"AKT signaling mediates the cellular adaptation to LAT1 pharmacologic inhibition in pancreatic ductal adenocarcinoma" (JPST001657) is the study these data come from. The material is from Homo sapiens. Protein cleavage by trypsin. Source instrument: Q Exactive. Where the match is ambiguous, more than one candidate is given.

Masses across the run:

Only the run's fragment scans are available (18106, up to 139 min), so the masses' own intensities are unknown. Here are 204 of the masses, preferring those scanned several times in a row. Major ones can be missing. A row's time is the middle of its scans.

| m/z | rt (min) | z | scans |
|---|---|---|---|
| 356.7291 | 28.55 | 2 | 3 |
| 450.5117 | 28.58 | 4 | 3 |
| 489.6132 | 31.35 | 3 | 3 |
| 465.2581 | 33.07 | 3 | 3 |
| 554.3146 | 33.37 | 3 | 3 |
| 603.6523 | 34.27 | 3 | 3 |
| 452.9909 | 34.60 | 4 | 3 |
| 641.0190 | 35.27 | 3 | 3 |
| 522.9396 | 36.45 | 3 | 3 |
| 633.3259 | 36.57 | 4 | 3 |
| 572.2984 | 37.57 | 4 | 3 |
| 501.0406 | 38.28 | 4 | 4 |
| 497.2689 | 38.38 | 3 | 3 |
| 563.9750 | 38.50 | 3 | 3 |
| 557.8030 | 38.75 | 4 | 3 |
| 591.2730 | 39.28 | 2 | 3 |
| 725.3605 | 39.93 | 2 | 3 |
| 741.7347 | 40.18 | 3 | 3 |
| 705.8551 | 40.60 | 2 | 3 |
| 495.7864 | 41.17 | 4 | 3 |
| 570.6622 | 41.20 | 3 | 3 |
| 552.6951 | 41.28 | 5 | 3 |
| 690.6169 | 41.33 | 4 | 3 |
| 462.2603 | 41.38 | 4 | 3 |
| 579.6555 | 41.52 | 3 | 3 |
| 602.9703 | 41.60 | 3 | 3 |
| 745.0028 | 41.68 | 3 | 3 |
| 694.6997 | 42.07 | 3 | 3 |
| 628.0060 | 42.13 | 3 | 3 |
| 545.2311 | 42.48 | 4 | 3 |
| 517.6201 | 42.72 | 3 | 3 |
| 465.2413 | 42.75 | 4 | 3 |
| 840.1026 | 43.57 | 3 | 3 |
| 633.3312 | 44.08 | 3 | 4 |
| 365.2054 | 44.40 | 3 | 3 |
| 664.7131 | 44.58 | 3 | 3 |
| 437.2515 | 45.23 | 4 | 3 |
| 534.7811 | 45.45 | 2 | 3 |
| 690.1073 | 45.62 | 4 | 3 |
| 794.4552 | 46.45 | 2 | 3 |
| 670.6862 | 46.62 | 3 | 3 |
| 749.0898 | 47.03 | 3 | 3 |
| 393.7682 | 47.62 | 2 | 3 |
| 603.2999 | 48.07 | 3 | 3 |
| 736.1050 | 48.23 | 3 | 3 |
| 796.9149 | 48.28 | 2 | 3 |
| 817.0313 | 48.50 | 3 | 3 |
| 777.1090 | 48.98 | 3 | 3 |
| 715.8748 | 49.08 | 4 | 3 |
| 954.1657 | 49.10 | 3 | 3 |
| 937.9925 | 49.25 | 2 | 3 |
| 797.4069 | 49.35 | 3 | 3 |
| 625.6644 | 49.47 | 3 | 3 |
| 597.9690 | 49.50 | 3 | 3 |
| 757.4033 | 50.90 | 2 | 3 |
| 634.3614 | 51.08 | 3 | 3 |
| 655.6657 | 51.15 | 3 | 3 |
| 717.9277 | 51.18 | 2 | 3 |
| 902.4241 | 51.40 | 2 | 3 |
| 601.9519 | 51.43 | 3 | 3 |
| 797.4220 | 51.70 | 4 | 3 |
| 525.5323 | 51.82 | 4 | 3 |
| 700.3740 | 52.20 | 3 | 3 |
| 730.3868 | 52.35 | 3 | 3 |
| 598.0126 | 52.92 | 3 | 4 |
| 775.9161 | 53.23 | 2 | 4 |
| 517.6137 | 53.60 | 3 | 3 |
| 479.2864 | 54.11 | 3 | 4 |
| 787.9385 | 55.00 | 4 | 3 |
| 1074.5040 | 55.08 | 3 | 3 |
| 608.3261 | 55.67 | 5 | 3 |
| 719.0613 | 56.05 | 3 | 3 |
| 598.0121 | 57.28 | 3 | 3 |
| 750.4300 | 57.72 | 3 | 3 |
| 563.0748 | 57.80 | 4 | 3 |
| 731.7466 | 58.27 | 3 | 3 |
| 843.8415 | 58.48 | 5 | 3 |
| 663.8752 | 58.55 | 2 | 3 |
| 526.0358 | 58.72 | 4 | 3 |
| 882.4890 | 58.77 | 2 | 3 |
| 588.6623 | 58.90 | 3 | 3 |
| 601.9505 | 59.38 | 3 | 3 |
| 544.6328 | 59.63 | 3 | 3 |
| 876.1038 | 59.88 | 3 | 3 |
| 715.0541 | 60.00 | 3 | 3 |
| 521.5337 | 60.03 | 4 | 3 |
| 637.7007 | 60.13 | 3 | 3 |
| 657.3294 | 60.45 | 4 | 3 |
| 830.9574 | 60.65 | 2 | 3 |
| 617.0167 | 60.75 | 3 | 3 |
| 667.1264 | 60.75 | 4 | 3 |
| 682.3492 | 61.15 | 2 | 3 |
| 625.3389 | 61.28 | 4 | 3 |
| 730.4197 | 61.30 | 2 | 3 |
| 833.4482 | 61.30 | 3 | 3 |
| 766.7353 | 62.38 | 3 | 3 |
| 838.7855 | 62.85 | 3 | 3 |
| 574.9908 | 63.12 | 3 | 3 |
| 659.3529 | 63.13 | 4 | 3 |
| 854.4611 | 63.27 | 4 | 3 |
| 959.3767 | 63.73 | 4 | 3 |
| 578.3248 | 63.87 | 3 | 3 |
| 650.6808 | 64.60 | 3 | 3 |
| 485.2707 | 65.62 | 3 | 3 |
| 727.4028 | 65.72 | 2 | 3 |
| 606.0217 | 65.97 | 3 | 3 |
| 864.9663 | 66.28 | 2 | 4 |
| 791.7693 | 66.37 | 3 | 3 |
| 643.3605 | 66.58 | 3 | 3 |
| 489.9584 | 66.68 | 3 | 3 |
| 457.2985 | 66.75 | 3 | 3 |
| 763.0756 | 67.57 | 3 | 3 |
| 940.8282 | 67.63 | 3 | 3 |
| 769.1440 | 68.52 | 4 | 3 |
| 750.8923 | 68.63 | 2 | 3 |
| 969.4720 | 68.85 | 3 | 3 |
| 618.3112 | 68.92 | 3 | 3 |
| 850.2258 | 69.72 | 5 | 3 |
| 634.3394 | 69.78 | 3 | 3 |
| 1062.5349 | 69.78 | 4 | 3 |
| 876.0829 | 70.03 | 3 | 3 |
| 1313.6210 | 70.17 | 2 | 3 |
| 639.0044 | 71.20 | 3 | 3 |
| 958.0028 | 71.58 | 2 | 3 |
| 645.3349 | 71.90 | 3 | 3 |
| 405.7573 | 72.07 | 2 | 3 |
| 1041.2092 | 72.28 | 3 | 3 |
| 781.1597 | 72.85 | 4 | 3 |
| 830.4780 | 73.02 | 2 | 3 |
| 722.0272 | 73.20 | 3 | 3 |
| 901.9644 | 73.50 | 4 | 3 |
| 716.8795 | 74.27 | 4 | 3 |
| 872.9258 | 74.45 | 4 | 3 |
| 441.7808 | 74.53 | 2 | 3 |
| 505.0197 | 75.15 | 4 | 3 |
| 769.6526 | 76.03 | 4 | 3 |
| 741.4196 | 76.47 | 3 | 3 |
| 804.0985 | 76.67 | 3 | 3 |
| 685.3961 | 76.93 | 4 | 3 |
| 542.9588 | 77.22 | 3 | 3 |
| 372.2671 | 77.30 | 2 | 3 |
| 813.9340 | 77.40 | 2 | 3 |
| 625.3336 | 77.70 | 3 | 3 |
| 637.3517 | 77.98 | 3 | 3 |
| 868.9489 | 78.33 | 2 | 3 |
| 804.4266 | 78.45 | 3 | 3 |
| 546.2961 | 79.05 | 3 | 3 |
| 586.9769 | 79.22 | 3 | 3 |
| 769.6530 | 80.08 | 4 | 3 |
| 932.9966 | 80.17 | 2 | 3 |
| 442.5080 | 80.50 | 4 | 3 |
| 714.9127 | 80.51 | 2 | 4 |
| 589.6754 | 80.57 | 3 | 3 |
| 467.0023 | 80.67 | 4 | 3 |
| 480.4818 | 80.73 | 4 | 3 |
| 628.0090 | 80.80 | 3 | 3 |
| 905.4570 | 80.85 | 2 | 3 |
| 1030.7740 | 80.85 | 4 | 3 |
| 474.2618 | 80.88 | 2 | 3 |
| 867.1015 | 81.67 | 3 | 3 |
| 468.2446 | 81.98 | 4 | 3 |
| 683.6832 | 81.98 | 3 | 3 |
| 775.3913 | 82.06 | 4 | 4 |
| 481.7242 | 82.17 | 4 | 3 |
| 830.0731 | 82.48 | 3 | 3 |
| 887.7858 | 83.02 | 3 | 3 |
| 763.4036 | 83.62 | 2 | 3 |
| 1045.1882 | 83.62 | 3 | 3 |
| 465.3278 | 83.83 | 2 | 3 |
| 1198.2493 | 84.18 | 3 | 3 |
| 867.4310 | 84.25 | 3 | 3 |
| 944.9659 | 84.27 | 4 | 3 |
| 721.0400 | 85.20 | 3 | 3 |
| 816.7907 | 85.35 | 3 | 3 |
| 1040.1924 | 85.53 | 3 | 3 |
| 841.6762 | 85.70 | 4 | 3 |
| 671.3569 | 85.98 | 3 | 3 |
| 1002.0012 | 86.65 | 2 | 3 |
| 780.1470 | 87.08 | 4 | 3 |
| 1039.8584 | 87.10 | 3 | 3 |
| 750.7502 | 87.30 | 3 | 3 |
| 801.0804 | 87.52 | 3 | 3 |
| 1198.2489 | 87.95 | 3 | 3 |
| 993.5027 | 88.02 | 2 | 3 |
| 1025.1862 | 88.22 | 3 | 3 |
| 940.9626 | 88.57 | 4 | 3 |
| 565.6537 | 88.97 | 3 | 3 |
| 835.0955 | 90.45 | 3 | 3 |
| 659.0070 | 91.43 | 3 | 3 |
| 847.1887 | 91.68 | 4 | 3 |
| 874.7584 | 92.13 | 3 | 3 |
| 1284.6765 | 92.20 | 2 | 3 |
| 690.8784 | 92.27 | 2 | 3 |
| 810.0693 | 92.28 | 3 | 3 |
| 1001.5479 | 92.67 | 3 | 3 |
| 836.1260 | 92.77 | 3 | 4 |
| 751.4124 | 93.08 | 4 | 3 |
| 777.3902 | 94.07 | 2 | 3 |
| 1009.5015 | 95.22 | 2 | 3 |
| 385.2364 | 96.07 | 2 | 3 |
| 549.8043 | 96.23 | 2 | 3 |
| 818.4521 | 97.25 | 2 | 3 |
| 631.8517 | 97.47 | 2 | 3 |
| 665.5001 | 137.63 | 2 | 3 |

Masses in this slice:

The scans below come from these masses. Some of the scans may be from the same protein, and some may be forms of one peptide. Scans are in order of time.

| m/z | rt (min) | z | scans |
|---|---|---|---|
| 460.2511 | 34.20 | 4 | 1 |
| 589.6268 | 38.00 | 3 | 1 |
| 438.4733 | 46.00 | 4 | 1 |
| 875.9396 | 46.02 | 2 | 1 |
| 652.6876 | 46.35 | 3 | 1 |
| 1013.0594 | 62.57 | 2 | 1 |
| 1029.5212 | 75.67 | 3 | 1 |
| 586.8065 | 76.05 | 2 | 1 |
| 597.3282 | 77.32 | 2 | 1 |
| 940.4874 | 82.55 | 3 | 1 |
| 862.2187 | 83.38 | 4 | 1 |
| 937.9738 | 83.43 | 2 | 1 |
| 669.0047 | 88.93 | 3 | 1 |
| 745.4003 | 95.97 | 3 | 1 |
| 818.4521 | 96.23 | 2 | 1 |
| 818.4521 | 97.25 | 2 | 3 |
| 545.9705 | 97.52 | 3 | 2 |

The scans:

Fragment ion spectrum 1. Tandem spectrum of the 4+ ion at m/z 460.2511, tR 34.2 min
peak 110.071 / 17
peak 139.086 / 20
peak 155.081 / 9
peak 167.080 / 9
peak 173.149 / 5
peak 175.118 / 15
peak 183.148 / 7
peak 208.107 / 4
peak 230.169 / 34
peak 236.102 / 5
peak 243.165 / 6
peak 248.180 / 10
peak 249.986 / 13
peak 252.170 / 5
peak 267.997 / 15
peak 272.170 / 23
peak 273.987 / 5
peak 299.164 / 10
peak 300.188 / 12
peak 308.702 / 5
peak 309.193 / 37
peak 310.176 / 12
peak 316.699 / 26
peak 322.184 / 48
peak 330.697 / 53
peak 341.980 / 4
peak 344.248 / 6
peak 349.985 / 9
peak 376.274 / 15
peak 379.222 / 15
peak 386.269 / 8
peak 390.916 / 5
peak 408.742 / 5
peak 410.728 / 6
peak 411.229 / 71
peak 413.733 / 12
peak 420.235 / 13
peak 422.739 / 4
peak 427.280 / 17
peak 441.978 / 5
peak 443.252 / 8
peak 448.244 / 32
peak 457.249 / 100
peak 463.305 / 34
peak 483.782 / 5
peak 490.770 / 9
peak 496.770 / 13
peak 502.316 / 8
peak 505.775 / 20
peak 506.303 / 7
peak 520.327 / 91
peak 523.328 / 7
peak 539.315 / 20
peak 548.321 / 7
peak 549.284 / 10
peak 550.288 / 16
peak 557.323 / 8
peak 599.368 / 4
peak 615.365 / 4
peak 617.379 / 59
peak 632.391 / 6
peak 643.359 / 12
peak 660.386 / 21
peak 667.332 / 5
Fragment matches: 376.274 is y1 +K[TMT6plex], 463.305 is y2 +S, 520.327 is y3 +G, 617.379 is y4 +P, 309.193 is y4++, 386.269 is b1 +[TMT6plex]-R, 523.328 is b2 +H, 660.386 is b3 +H, 330.697 is b3++, 379.222 is b4++ +P, 422.739 is b5++ +S, 502.316 is y3-H2O, 599.368 is y4-H2O, 300.188 is y4-H2O++, 506.303 is b2-NH3, 643.359 is b3-NH3, 322.184 is b3-NH3++, 413.733 is b5-H2O++, 457.249 is b6-H3PO4++, 505.775 is b7-H3PO4++, 632.391 is a3, 155.081 is internal-PG, 110.071 is H immonium, 230.169 is intact tag
Top candidate: [TMT6plex]-RHHPSS[Phospho]PLPGSK[TMT6plex]
Confidence in the match: 0.80
Alternatives: [TMT6plex]-RHHPS[Phospho]SPLPGSK[TMT6plex] 0.15
The fragments leave the site open.

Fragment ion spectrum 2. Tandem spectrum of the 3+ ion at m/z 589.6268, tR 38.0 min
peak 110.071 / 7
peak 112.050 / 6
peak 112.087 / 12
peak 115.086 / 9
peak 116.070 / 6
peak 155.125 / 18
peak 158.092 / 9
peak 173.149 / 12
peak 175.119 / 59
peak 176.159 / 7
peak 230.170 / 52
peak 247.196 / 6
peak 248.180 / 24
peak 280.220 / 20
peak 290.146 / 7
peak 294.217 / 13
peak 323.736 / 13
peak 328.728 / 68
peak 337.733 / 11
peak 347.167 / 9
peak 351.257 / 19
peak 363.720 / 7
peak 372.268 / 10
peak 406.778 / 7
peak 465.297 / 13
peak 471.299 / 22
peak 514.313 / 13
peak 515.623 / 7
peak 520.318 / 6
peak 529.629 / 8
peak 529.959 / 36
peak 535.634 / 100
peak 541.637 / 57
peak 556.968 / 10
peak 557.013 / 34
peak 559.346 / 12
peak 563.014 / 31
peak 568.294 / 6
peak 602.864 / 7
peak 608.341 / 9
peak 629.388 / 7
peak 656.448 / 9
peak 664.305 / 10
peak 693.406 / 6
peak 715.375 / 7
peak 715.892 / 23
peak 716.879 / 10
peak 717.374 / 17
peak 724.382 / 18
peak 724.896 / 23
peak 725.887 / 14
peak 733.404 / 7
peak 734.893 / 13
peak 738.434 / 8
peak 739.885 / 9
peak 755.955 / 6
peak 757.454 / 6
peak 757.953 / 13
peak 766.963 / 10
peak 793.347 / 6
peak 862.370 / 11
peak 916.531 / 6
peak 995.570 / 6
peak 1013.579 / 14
Fragment matches: 175.119 is y1 +R, 290.146 is y2 +D, 294.217 is b1++ +[TMT6plex]-K[TMT6plex], 372.268 is b2++ +R, 158.092 is y1-NH3, 664.305 is y6-CH4SO, 793.347 is y7-CH4SO, 406.778 is b3-H3PO4++, 471.299 is b4-H3PO4++, 556.968 is parent-H3PO4+++, 568.294 is parent-CH4SO+++, 112.087 is R-NH3 immonium, 230.170 is intact tag
Top candidate: [TMT6plex]-K[TMT6plex]RS[Phospho]EGFSM[Oxidation]DR
Confidence in the match: 0.90

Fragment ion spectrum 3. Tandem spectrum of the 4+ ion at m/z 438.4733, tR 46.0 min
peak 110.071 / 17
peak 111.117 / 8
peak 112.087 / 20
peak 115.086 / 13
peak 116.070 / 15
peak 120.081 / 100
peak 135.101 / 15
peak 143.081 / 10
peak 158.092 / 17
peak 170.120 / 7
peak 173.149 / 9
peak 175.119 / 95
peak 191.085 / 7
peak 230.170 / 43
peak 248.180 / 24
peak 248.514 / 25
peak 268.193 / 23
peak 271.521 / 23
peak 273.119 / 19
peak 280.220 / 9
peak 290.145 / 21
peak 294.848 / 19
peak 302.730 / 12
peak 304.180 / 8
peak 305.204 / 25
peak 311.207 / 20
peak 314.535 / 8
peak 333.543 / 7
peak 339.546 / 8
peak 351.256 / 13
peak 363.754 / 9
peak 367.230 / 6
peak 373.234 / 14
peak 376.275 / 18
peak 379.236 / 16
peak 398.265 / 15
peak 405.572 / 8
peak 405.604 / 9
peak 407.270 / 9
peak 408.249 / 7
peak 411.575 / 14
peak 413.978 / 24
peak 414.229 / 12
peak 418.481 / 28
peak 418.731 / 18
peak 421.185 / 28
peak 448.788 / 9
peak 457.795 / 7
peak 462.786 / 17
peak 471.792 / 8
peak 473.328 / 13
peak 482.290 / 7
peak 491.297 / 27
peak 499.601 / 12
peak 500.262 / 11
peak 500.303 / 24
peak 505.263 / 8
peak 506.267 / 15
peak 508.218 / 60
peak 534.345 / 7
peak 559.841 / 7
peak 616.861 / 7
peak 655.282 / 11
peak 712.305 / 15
Fragment matches: 175.119 is y1 +R, 290.145 is y2 +D, 421.185 is y3 +M, 508.218 is y4 +S, 655.282 is y5 +F, 712.305 is y6 +G, 248.514 is b2+++ +[TMT6plex]-K[TMT6plex]R, 304.180 is b3+++ +S[Phospho], 158.092 is y1-NH3, 273.119 is y2-NH3, 363.754 is b2-NH3++, 616.861 is b7-H3PO4++, 413.978 is parent-H3PO4++++, 112.087 is R-NH3 immonium, 120.081 is F immonium, 230.170 is intact tag, 414.229 is parent-H3PO4++++ M+1
Top candidate: [TMT6plex]-K[TMT6plex]RS[Phospho]EGFSMDR
Confidence in the match: 0.99

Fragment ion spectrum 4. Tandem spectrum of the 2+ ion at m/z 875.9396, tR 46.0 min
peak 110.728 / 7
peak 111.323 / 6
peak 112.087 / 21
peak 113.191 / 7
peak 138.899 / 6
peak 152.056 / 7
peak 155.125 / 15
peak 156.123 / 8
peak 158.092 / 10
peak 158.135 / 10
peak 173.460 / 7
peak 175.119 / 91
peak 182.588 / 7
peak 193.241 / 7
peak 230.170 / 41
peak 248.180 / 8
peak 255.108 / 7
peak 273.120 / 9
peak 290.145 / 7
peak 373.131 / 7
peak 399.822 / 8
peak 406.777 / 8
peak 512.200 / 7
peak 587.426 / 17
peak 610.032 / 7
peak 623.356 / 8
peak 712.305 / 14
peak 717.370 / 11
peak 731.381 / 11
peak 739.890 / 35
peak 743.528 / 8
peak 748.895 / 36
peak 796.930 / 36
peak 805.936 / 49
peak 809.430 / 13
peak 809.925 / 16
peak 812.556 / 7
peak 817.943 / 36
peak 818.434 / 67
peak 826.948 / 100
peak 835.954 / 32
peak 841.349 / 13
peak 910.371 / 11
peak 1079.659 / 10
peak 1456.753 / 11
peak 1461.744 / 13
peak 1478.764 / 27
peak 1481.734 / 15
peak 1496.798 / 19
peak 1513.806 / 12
Same neutral mass as scan 3, in a different charge state and at about the same time. The peaks in common include that scan's y1, y2 and y6.
Fragment matches: 175.119 is y1 +R, 290.145 is y2 +D, 712.305 is y6, 841.349 is y7 +E, 587.426 is b1 +[TMT6plex]-K[TMT6plex], 743.528 is b2 +R, 158.092 is y1-NH3, 273.120 is y2-NH3, 910.371 is y8-H3PO4, 812.556 is b3-H3PO4, 739.890 is b9-H3PO4++, 826.948 is parent-H3PO4++, 112.087 is R-NH3 immonium, 230.170 is intact tag
Top candidate: [TMT6plex]-K[TMT6plex]RS[Phospho]EGFSMDR
Confidence in the match: 0.99

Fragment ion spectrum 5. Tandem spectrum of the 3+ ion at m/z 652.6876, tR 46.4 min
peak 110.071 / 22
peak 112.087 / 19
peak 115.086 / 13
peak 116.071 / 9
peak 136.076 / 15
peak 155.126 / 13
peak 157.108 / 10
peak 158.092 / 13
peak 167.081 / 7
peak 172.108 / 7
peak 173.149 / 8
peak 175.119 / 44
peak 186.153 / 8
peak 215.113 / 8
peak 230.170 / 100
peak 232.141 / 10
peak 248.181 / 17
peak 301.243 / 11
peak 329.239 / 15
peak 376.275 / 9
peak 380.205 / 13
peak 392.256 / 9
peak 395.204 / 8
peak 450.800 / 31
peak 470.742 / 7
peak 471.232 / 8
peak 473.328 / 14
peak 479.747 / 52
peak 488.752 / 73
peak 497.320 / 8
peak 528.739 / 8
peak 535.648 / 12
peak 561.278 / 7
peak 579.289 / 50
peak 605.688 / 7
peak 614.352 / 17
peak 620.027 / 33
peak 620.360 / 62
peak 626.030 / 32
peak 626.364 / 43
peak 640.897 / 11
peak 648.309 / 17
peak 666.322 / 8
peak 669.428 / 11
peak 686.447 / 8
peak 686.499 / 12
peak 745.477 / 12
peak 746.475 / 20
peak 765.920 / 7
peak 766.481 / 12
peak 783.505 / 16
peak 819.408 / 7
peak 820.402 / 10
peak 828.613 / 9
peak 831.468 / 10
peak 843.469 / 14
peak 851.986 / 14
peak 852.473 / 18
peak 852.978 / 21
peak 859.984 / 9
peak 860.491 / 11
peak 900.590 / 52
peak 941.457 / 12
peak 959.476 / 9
Fragment matches: 175.119 is y1 +R, 232.141 is y2 +G, 395.204 is y3 +Y, 579.289 is y5 +PS, 528.739 is y9++, 329.239 is b1 +[TMT6plex]-V, 686.499 is b2 +K[TMT6plex], 900.590 is b4 +VD, 450.800 is b4++, 157.108 is y1-H2O, 158.092 is y1-NH3, 215.113 is y2-NH3, 561.278 is y5-H2O, 648.309 is y6-H3PO4, 479.747 is y9-H3PO4++, 301.243 is a1, 620.027 is parent-H3PO4+++, 112.087 is R-NH3 immonium, 136.076 is Y immonium, 230.170 is intact tag, 620.360 is parent-H3PO4+++ M+1
Top candidate: [TMT6plex]-VK[TMT6plex]VDGPRS[Phospho]PSYGR
Confidence in the match: 0.98

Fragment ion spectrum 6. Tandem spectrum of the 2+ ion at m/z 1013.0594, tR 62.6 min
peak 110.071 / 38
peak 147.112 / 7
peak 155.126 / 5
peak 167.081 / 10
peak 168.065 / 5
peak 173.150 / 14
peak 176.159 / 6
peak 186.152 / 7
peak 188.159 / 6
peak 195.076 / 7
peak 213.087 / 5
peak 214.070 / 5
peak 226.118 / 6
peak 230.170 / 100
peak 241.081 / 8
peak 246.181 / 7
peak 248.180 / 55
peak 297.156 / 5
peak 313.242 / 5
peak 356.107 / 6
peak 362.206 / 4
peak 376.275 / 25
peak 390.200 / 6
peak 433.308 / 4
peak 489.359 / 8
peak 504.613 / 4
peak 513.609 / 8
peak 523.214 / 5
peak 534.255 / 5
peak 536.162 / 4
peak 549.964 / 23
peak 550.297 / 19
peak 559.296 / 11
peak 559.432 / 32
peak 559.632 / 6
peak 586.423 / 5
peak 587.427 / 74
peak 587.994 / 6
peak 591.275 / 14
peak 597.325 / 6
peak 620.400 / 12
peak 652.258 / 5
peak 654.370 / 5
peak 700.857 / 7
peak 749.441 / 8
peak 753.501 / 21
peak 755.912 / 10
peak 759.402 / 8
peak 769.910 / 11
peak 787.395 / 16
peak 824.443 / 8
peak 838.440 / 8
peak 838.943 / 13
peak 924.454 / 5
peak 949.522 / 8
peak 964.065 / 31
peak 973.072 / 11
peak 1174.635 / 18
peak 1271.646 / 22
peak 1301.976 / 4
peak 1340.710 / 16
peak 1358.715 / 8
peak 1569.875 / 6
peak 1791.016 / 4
Fragment matches: 376.275 is y1 +K[TMT6plex], 489.359 is y2 +L, 620.400 is y3 +M, 749.441 is y4 +E, 949.522 is y6 +AE, 1174.635 is y8 +PQ, 587.427 is b1 +[TMT6plex]-K[TMT6plex], 1340.710 is y10-H3PO4, 753.501 is b3-H3PO4, 654.370 is b8-H3PO4++, 559.432 is a1, 964.065 is parent-H3PO4++, 297.156 is internal-PQA, 230.170 is intact tag
Top candidate: [TMT6plex]-K[TMT6plex]PS[Phospho]PQAEEMLK[TMT6plex]
Confidence in the match: 0.99

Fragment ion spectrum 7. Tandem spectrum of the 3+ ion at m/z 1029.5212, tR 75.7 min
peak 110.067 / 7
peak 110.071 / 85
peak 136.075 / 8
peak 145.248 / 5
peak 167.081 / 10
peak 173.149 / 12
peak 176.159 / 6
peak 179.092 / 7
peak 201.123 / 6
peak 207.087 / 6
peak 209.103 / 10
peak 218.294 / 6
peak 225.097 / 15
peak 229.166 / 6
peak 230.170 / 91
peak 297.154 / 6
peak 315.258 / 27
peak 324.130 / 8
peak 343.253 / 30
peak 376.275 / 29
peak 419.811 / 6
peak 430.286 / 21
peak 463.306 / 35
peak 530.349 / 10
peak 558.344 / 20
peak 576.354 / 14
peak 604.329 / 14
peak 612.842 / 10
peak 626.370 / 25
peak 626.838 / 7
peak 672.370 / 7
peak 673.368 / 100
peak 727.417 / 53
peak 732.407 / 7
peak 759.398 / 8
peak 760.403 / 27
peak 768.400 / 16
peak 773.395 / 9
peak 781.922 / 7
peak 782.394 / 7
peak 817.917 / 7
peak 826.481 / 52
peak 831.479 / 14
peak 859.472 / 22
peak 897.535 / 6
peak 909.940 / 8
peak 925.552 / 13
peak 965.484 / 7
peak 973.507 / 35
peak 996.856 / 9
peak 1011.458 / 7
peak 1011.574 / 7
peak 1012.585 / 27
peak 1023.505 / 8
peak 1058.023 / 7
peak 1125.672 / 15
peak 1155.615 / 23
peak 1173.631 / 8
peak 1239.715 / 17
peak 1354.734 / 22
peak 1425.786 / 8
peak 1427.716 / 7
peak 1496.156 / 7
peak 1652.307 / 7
Fragment matches: 376.275 is y1 +K[TMT6plex], 463.306 is y2 +S, 626.370 is y3 +Y, 727.417 is y4 +T, 826.481 is y5 +V, 925.552 is y6 +V, 1012.585 is y7 +S, 1125.672 is y8 +L, 1239.715 is y9 +N, 343.253 is b1 +[TMT6plex]-L, 430.286 is b2 +S, 558.344 is b3 +Q, 673.368 is b4 +N[Deamidated], 1155.615 is b9-H3PO4, 782.394 is b13-H3PO4++, 817.917 is b14-H3PO4++, 315.258 is a1, 530.349 is a3, 1023.505 is parent-NH3+++, 201.123 is internal-LS, 207.087 is internal-SH-H2O, 209.103 is internal-HA, 225.097 is internal-SH, 110.071 is H immonium, 136.075 is Y immonium, 230.170 is intact tag
Top candidate: [TMT6plex]-LSQN[Deamidated]S[Phospho]VNLSPSSHANNLSVVTYSK[TMT6plex] as its M+1 isotope
Confidence in the match: 0.85

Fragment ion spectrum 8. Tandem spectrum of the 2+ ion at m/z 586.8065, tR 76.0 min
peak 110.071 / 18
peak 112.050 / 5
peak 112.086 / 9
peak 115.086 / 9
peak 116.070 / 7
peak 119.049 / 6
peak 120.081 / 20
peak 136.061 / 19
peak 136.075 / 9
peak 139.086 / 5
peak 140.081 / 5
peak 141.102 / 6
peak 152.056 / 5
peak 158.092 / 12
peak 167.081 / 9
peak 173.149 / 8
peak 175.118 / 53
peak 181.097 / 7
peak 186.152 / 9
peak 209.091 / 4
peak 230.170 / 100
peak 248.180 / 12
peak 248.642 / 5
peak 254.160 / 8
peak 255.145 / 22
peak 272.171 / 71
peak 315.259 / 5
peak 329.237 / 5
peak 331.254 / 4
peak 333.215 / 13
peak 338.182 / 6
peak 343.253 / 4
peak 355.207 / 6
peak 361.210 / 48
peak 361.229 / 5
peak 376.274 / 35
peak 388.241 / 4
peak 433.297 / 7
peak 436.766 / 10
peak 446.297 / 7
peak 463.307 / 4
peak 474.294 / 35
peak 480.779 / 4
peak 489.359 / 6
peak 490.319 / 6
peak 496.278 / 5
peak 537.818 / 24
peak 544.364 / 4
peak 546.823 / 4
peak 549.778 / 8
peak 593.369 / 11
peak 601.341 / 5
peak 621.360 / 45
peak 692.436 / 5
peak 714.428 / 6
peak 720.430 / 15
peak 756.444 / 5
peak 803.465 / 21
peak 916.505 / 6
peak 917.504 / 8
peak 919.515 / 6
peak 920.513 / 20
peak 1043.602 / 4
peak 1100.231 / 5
Fragment matches: 175.118 is y1 +R, 272.171 is y2 +P, 361.210 is b1 +[TMT6plex]-M, 474.294 is b2 +L, 621.360 is b3 +F, 720.430 is b4 +V, 158.092 is y1-NH3, 254.160 is y2-H2O, 255.145 is y2-NH3, 355.207 is y3-H3PO4, 601.341 is y5-H3PO4, 714.428 is y6-H3PO4, 803.465 is b5-H3PO4, 333.215 is a1, 446.297 is a2, 593.369 is a3, 692.436 is a4, 537.818 is parent-H3PO4++, 112.086 is R-NH3 immonium, 120.081 is F immonium, 230.170 is intact tag
Top candidate: [TMT6plex]-MLFVT[Phospho]PR
Confidence in the match: 0.99

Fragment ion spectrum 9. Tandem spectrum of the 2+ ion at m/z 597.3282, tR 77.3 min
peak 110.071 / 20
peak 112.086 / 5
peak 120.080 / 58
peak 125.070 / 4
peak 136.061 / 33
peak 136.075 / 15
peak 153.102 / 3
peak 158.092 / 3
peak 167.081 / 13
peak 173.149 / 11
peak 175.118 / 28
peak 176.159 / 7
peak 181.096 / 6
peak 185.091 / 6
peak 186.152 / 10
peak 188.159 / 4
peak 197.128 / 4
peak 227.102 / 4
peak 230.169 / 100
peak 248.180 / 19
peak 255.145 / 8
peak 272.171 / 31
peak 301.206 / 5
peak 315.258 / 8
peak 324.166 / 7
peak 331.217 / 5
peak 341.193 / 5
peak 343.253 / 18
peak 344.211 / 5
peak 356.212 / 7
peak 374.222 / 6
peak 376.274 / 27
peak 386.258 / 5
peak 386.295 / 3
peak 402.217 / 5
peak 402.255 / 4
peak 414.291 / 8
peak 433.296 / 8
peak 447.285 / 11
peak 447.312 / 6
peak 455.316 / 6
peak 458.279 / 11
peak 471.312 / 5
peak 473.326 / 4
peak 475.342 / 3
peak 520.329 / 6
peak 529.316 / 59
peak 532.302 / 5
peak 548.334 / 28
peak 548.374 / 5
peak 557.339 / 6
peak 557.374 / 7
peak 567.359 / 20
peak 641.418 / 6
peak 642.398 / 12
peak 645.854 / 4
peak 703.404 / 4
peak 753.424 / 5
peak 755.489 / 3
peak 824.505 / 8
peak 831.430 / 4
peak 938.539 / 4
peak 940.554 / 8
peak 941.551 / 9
Fragment matches: 175.118 is y1 +R, 272.171 is y2 +P, 343.253 is b1 +[TMT6plex]-L, 414.291 is b2 +A, 529.316 is b3 +D, 642.398 is b4 +I, 755.489 is b5 +L, 158.092 is y1-NH3, 255.145 is y2-NH3, 341.193 is y3-H3PO4, 567.359 is y5-H3PO4, 324.166 is y5-H2O++, 753.424 is y7-H3PO4, 824.505 is b6-H3PO4, 315.258 is a1, 386.295 is a2, 548.334 is parent-H3PO4++, 112.086 is R-NH3 immonium, 230.169 is intact tag
Top candidate: [TMT6plex]-LADILS[Phospho]PR
Confidence in the match: 0.99

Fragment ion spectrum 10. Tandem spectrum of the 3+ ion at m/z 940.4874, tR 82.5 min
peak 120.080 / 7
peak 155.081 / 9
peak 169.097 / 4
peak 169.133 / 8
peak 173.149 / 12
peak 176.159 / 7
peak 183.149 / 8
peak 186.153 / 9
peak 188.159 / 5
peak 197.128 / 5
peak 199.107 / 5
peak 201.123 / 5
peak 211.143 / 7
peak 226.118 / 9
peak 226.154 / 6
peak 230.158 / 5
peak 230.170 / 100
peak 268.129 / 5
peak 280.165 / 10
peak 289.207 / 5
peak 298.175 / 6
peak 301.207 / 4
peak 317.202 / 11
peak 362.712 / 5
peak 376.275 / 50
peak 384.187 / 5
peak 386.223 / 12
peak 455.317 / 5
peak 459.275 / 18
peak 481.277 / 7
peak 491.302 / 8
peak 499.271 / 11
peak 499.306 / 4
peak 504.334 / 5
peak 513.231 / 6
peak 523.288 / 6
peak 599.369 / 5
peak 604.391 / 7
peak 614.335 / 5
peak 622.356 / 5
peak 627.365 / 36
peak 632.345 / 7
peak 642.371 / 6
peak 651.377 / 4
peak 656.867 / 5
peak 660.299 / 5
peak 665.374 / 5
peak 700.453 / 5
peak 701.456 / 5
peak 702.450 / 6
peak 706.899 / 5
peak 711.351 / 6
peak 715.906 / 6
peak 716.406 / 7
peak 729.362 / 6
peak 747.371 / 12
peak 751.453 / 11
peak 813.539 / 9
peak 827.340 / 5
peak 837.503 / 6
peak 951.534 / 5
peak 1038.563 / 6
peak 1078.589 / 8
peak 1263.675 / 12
Fragment matches: 376.275 is y1 +K[TMT6plex], 491.302 is y2 +D, 604.391 is y3 +I, 751.453 is y4 +F, 951.534 is y6 +AE, 1038.563 is y7 +S, 1263.675 is y10 +PGA, 632.345 is y10++, 317.202 is b1 +[TMT6plex]-S, 827.340 is b5, 386.223 is b2-H3PO4, 499.306 is b3-H3PO4, 614.335 is b4-H3PO4, 729.362 is b5-H3PO4, 289.207 is a1, 226.118 is internal-PGA, 384.187 is internal-PGASA, 513.231 is internal-PGASAE, 120.080 is F immonium, 230.170 is intact tag
Top candidate: [TMT6plex]-SS[Phospho]LDDK[TMT6plex]PQFPGASAEFIDK[TMT6plex]
Confidence in the match: 0.95

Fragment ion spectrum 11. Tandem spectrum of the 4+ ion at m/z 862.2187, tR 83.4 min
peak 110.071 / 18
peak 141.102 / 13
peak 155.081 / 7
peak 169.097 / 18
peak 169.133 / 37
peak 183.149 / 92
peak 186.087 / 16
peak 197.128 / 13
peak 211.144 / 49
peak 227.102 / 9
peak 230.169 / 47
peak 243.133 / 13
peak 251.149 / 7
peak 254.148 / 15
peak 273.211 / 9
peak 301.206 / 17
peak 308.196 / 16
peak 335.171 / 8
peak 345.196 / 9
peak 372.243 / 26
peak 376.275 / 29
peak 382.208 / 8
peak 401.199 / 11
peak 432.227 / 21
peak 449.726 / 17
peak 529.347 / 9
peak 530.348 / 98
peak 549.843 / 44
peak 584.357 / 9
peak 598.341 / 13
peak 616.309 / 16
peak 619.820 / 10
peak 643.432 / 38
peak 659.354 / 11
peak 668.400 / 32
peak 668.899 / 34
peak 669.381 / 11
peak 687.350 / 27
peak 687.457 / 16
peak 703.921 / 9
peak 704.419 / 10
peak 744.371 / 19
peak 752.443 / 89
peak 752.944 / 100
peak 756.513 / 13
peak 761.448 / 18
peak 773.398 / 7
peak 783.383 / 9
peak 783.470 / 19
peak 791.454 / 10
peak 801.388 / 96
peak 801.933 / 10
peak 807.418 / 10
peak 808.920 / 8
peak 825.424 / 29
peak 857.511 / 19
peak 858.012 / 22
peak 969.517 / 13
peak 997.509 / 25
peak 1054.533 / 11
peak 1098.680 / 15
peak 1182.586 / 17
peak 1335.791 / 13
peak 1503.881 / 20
Fragment matches: 376.275 is y1 +K[TMT6plex], 687.457 is y4 +PTL, 1098.680 is y8, 549.843 is y8++, 345.196 is b1 +[TMT6plex]-D, 432.227 is b2 +S, 616.309 is b4 +PS, 687.350 is b5 +A, 744.371 is b6 +G, 801.388 is b7 +G, 997.509 is b9 +PV, 1054.533 is b10 +G, 1182.586 is b11 +Q, 584.357 is y9-H3PO4++, 1335.791 is y11-H3PO4, 668.400 is y11-H3PO4++, 703.921 is y12-H3PO4++, 1503.881 is y13-H3PO4, 752.443 is y13-H3PO4++, 857.511 is y15-H3PO4++, 783.383 is b7-H2O, 659.354 is a5, 773.398 is a7, 969.517 is a9, 186.087 is internal-AGG, 254.148 is internal-GPV, 308.196 is internal-PIP, 382.208 is internal-PVGQ, 230.169 is intact tag, 668.899 is y11-H3PO4++ M+1, 704.419 is y12-H3PO4++ M+1, 752.944 is y13-H3PO4++ M+1, 858.012 is y15-H3PO4++ M+1
Top candidate: [TMT6plex]-DSPSAGGPVGQLEPIPIPAPAS[Phospho]PGTRPTLK[TMT6plex]
Confidence in the match: 0.99

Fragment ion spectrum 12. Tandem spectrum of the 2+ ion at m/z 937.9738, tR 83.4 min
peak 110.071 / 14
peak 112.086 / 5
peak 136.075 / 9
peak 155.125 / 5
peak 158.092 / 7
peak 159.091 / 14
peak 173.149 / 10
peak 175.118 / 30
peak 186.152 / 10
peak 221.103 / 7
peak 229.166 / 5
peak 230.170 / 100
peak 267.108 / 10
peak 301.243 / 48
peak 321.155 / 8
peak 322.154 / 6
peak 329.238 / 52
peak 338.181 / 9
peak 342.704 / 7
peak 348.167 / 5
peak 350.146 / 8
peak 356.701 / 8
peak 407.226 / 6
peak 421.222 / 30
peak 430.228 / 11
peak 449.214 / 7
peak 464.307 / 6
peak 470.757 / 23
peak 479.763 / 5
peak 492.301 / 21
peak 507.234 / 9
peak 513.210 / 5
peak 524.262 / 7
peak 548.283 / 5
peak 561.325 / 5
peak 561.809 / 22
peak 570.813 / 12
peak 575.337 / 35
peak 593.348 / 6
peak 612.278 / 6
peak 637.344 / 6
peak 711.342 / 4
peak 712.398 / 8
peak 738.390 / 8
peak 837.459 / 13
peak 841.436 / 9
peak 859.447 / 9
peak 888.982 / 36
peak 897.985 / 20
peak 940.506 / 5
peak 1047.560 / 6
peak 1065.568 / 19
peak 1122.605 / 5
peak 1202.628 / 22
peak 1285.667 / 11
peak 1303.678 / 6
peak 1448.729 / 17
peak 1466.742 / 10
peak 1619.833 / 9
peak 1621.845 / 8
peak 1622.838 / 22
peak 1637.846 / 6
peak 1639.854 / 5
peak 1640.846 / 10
Fragment matches: 175.118 is y1 +R, 338.181 is y2 +Y, 524.262 is y3 +W, 637.344 is y4 +L, 738.390 is y5 +T, 837.459 is y6 +V, 1065.568 is y8 +EV, 1202.628 is y9 +H, 329.238 is b1 +[TMT6plex]-V, 492.301 is b2 +Y, 158.092 is y1-NH3, 321.155 is y2-NH3, 507.234 is y3-NH3, 1047.560 is y8-H2O, 1285.667 is y10-H3PO4, 1448.729 is y11-H3PO4, 575.337 is b3-H3PO4, 712.398 is b4-H3PO4, 841.436 is b5-H3PO4, 940.506 is b6-H3PO4, 470.757 is b6-H3PO4++, 570.813 is b8-H3PO4++, 301.243 is a1, 464.307 is a2, 888.982 is parent-H3PO4++, 267.108 is internal-HE, 322.154 is internal-WY-CO, 350.146 is internal-WY, 110.071 is H immonium, 112.086 is R-NH3 immonium, 136.075 is Y immonium, 159.091 is W immonium, 230.170 is intact tag
Top candidate: [TMT6plex]-VYT[Phospho]HEVVTLWYR
Confidence in the match: 0.99

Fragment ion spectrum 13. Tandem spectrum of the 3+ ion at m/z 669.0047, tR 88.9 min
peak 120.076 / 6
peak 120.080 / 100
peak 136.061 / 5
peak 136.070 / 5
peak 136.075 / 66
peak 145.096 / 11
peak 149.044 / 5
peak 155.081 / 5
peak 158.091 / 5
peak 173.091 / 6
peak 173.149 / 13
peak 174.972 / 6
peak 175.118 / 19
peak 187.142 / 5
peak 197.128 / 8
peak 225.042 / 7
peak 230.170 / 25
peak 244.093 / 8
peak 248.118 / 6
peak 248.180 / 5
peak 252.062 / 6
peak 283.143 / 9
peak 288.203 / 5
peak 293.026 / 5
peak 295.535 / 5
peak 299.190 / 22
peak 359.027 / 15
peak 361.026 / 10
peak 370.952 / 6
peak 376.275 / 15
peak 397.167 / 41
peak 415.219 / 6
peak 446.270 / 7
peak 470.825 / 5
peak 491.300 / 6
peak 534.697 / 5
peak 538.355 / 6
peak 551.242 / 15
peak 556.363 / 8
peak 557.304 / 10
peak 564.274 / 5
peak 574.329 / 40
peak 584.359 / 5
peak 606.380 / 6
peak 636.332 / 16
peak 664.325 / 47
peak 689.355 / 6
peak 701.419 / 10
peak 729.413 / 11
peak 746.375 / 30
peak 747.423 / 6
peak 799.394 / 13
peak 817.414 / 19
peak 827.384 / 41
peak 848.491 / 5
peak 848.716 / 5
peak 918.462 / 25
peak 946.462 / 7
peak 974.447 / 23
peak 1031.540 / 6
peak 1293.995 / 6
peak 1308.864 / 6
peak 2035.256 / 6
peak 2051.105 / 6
Fragment matches: 175.118 is y1 +R, 288.203 is y2 +L, 446.270 is y4 +GT, 574.329 is y5 +Q, 689.355 is y6 +D, 746.375 is y7 +G, 817.414 is y8 +A, 918.462 is y9 +T, 1031.540 is y10 +L, 397.167 is b1 +[TMT6plex]-S[Phospho], 551.242 is b3 +PG, 664.325 is b4 +L, 827.384 is b5 +Y, 974.447 is b6 +F, 158.091 is y1-NH3, 557.304 is y5-NH3, 799.394 is y8-H2O, 729.413 is b5-H3PO4, 636.332 is a4, 946.462 is a6, 145.096 is internal-TA-CO, 155.081 is internal-PG, 173.091 is internal-TA, 244.093 is internal-DQ, 120.080 is F immonium, 136.075 is Y immonium, 230.170 is intact tag
Top candidate: [TMT6plex]-S[Phospho]PGLYFLTAGDQGTLR
Confidence in the match: 0.99

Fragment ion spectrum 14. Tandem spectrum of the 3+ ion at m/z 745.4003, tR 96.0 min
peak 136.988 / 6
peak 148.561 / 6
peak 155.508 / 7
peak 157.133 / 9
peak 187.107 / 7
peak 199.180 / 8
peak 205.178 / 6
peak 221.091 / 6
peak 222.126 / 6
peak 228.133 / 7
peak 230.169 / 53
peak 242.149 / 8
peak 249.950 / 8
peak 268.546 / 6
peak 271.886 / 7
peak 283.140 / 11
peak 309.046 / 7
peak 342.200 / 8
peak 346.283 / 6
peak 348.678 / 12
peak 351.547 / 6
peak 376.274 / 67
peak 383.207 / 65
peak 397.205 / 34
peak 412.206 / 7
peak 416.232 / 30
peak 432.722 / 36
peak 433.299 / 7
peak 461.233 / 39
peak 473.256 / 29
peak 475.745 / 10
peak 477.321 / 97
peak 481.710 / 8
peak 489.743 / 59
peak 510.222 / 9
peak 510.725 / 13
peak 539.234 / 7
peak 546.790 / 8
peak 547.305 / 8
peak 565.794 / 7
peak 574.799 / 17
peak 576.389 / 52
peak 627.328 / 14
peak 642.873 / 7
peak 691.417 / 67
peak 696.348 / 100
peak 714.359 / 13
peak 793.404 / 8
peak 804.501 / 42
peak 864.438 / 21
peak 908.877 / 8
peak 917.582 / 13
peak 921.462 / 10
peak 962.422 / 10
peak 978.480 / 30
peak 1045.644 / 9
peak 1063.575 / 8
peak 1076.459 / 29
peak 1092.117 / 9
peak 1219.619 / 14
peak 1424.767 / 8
Fragment matches: 376.274 is y1 +K[TMT6plex], 477.321 is y2 +T, 576.389 is y3 +V, 691.417 is y4 +D, 804.501 is y5 +L, 917.582 is y6 +L, 1045.644 is y8 +GA, 416.232 is b2 +[TMT6plex]-GE, 473.256 is b3 +G, 627.328 is b5 +PG, 962.422 is b8 +S[Phospho]PA, 1076.459 is b10 +GG, 696.348 is b6-H3PO4, 793.404 is b7-H3PO4, 864.438 is b8-H3PO4, 921.462 is b9-H3PO4, 978.480 is b10-H3PO4, 1219.619 is b13-H3PO4, 228.133 is internal-GGL, 242.149 is internal-LGA, 283.140 is internal-PAGG, 342.200 is internal-LLD, 230.169 is intact tag
Top candidate: [TMT6plex]-GEGPGS[Phospho]PAGGLGALLDVTK[TMT6plex]
Confidence in the match: 0.99

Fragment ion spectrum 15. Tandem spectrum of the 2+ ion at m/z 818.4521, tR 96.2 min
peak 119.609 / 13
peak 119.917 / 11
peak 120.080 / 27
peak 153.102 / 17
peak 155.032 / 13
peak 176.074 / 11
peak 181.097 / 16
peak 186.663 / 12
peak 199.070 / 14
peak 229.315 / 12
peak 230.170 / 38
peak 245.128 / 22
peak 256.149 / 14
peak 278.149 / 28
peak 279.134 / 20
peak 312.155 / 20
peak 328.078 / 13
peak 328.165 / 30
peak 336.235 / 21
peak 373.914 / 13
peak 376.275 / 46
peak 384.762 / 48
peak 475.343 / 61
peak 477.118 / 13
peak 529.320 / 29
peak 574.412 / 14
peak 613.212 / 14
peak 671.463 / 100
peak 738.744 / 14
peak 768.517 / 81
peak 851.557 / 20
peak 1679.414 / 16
Fragment matches: 376.275 is y1 +K[TMT6plex], 475.343 is y2 +V, 574.412 is y3 +V, 671.463 is y4 +P, 768.517 is y5 +P, 851.557 is y6-H3PO4, 199.070 is b2-H2O, 312.155 is b3-H2O, 245.128 is internal-PF, 120.080 is F immonium, 230.170 is intact tag
Top candidate: [Acetyl]-SSILPFT[Phospho]PPVVK[TMT6plex]
Confidence in the match: 0.80
Alternatives: [Acetyl]-SS[Phospho]ILPFTPPVVK[TMT6plex] 0.10; [Acetyl]-S[Phospho]SILPFTPPVVK[TMT6plex] 0.10
The fragments leave the site open.

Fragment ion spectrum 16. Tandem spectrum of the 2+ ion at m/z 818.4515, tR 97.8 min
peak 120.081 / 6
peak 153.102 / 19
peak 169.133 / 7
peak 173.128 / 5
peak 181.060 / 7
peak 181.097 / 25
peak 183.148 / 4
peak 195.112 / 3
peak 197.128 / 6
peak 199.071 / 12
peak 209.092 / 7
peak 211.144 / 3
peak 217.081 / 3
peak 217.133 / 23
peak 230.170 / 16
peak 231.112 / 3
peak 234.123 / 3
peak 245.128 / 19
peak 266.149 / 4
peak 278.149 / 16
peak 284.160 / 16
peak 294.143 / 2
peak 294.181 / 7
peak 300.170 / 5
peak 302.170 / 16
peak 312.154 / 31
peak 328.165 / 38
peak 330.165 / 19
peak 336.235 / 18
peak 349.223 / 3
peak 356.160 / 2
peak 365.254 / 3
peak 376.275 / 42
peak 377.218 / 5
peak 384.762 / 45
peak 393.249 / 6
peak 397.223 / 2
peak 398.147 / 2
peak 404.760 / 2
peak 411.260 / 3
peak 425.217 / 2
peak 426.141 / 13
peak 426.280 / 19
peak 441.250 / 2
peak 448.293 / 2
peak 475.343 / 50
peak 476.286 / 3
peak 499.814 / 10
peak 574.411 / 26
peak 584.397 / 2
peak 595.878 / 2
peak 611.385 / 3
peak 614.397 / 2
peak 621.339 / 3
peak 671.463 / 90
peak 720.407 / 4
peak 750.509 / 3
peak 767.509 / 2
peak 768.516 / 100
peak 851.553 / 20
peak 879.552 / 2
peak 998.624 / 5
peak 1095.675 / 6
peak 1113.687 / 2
Fragment matches: 376.275 is y1 +K[TMT6plex], 475.343 is y2 +V, 574.411 is y3 +V, 671.463 is y4 +P, 768.516 is y5 +P, 217.081 is b2 +[Acetyl]-SS, 330.165 is b3 +I, 851.553 is y6-H3PO4, 426.280 is y6-H3PO4++, 998.624 is y7-H3PO4, 499.814 is y7-H3PO4++, 1095.675 is y8-H3PO4, 199.071 is b2-H2O, 312.154 is b3-H2O, 302.170 is a3, 169.133 is internal-PV-CO, 183.148 is internal-LP-CO, 195.112 is internal-PP, 197.128 is internal-PV, 211.144 is internal-LP, 217.133 is internal-PF-CO, 245.128 is internal-PF, 294.181 is internal-PPV, 393.249 is internal-PPVV, 411.260 is internal-SILP, 426.141 is internal-PFT[Phospho], 120.081 is F immonium, 230.170 is intact tag
Top candidate: [Acetyl]-SSILPFT[Phospho]PPVVK[TMT6plex]
Confidence in the match: 0.99

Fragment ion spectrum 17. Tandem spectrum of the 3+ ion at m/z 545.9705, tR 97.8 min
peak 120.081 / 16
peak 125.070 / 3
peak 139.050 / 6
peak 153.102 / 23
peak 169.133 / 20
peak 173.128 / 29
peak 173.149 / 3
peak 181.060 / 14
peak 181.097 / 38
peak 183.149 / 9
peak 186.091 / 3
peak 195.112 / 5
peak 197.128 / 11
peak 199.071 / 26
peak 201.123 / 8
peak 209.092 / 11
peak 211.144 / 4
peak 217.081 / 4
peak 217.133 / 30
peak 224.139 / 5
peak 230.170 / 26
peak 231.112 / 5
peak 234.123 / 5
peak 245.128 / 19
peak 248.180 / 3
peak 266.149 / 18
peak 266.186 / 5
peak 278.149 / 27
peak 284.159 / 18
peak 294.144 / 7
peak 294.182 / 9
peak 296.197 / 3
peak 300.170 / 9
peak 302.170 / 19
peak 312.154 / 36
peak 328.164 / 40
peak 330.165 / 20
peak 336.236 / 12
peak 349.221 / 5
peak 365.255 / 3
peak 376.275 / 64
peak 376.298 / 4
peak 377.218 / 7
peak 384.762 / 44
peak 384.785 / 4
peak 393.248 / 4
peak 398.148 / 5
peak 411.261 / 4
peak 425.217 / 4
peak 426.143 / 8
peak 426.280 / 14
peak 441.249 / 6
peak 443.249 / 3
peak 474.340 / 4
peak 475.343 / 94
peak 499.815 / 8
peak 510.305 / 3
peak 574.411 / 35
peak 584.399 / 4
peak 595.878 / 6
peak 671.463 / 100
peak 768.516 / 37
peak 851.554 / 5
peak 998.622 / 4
Same neutral mass as scan 16, at another charge and at about the same time. Recurring here: scan 16's b2, b3, y1, y2, y3, y4 and y5.
Fragment matches: 376.275 is y1 +K[TMT6plex], 475.343 is y2 +V, 574.411 is y3 +V, 671.463 is y4 +P, 336.236 is y4++, 768.516 is y5 +P, 384.762 is y5++, 217.081 is b2 +[Acetyl]-SS, 330.165 is b3 +I, 443.249 is b4 +L, 851.554 is y6-H3PO4, 426.280 is y6-H3PO4++, 998.622 is y7-H3PO4, 499.815 is y7-H3PO4++, 199.071 is b2-H2O, 312.154 is b3-H2O, 302.170 is a3, 169.133 is internal-PV-CO, 173.128 is internal-SI-CO, 183.149 is internal-LP-CO, 195.112 is internal-PP, 197.128 is internal-PV, 201.123 is internal-SI, 211.144 is internal-LP, 217.133 is internal-PF-CO, 245.128 is internal-PF, 294.182 is internal-PPV, 296.197 is internal-PVV, 393.248 is internal-PPVV, 411.261 is internal-SILP, 426.143 is internal-PFT[Phospho], 120.081 is F immonium, 230.170 is intact tag
Top candidate: [Acetyl]-SSILPFT[Phospho]PPVVK[TMT6plex]
Confidence in the match: 0.99

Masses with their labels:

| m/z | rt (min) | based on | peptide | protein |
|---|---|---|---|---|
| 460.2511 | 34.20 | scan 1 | [TMT6plex]-RHHPSS[Phospho]PLPGSK[TMT6plex] (site uncertain) | KANSL3 |
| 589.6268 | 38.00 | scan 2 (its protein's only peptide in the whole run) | [TMT6plex]-K[TMT6plex]RS[Phospho]EGFSM[Oxidation]DR | HDGFL2 (rests on one peptide) |
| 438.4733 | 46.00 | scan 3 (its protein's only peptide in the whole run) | [TMT6plex]-K[TMT6plex]RS[Phospho]EGFSMDR | HDGFL2 (rests on one peptide) |
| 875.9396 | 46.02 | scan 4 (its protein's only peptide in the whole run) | [TMT6plex]-K[TMT6plex]RS[Phospho]EGFSMDR | HDGFL2 (rests on one peptide) |
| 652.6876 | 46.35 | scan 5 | [TMT6plex]-VK[TMT6plex]VDGPRS[Phospho]PSYGR | SRSF1 |
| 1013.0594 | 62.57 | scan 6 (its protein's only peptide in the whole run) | [TMT6plex]-K[TMT6plex]PS[Phospho]PQAEEMLK[TMT6plex] | MAD2L1BP (rests on one peptide) |
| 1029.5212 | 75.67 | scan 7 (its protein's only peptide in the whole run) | [TMT6plex]-LSQN[Deamidated]S[Phospho]VNLSPSSHANNLSVVTYSK[TMT6plex] as its M+1 isotope | ILRUN (rests on one peptide) |
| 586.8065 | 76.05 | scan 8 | [TMT6plex]-MLFVT[Phospho]PR | KANSL3 |
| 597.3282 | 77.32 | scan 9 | [TMT6plex]-LADILS[Phospho]PR | ARHGEF17 |
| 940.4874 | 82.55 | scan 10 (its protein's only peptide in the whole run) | [TMT6plex]-SS[Phospho]LDDK[TMT6plex]PQFPGASAEFIDK[TMT6plex] | BCKDHA (rests on one peptide) |
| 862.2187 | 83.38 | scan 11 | [TMT6plex]-DSPSAGGPVGQLEPIPIPAPAS[Phospho]PGTRPTLK[TMT6plex] | ARHGEF17 |
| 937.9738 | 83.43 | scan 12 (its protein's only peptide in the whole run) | [TMT6plex]-VYT[Phospho]HEVVTLWYR | CDK1 (rests on one peptide) |
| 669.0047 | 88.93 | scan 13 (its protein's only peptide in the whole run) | [TMT6plex]-S[Phospho]PGLYFLTAGDQGTLR | TBL3 (rests on one peptide) |
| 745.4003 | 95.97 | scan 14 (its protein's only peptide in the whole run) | [TMT6plex]-GEGPGS[Phospho]PAGGLGALLDVTK[TMT6plex] | OSR1 (rests on one peptide) |
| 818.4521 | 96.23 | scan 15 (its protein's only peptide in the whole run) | [Acetyl]-SSILPFT[Phospho]PPVVK[TMT6plex] (site uncertain) | SMAD2 (rests on one peptide) |
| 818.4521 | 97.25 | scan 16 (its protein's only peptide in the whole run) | [Acetyl]-SSILPFT[Phospho]PPVVK[TMT6plex] | SMAD2 (rests on one peptide) |
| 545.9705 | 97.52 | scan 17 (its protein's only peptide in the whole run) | [Acetyl]-SSILPFT[Phospho]PPVVK[TMT6plex] | SMAD2 (rests on one peptide) |

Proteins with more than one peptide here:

- Scans 1 and 8: 2 peptides of KAT8 regulatory NSL complex subunit 3 (KANSL3, Q9P2N6). These scans cover residues 59-65 and 628-639 of its 904 residues.
- Scans 9 and 11: 2 peptides of Rho guanine nucleotide exchange factor 17 (ARHGEF17, Q96PE2). These scans cover residues 506-535 and 909-916 of its 2063 residues.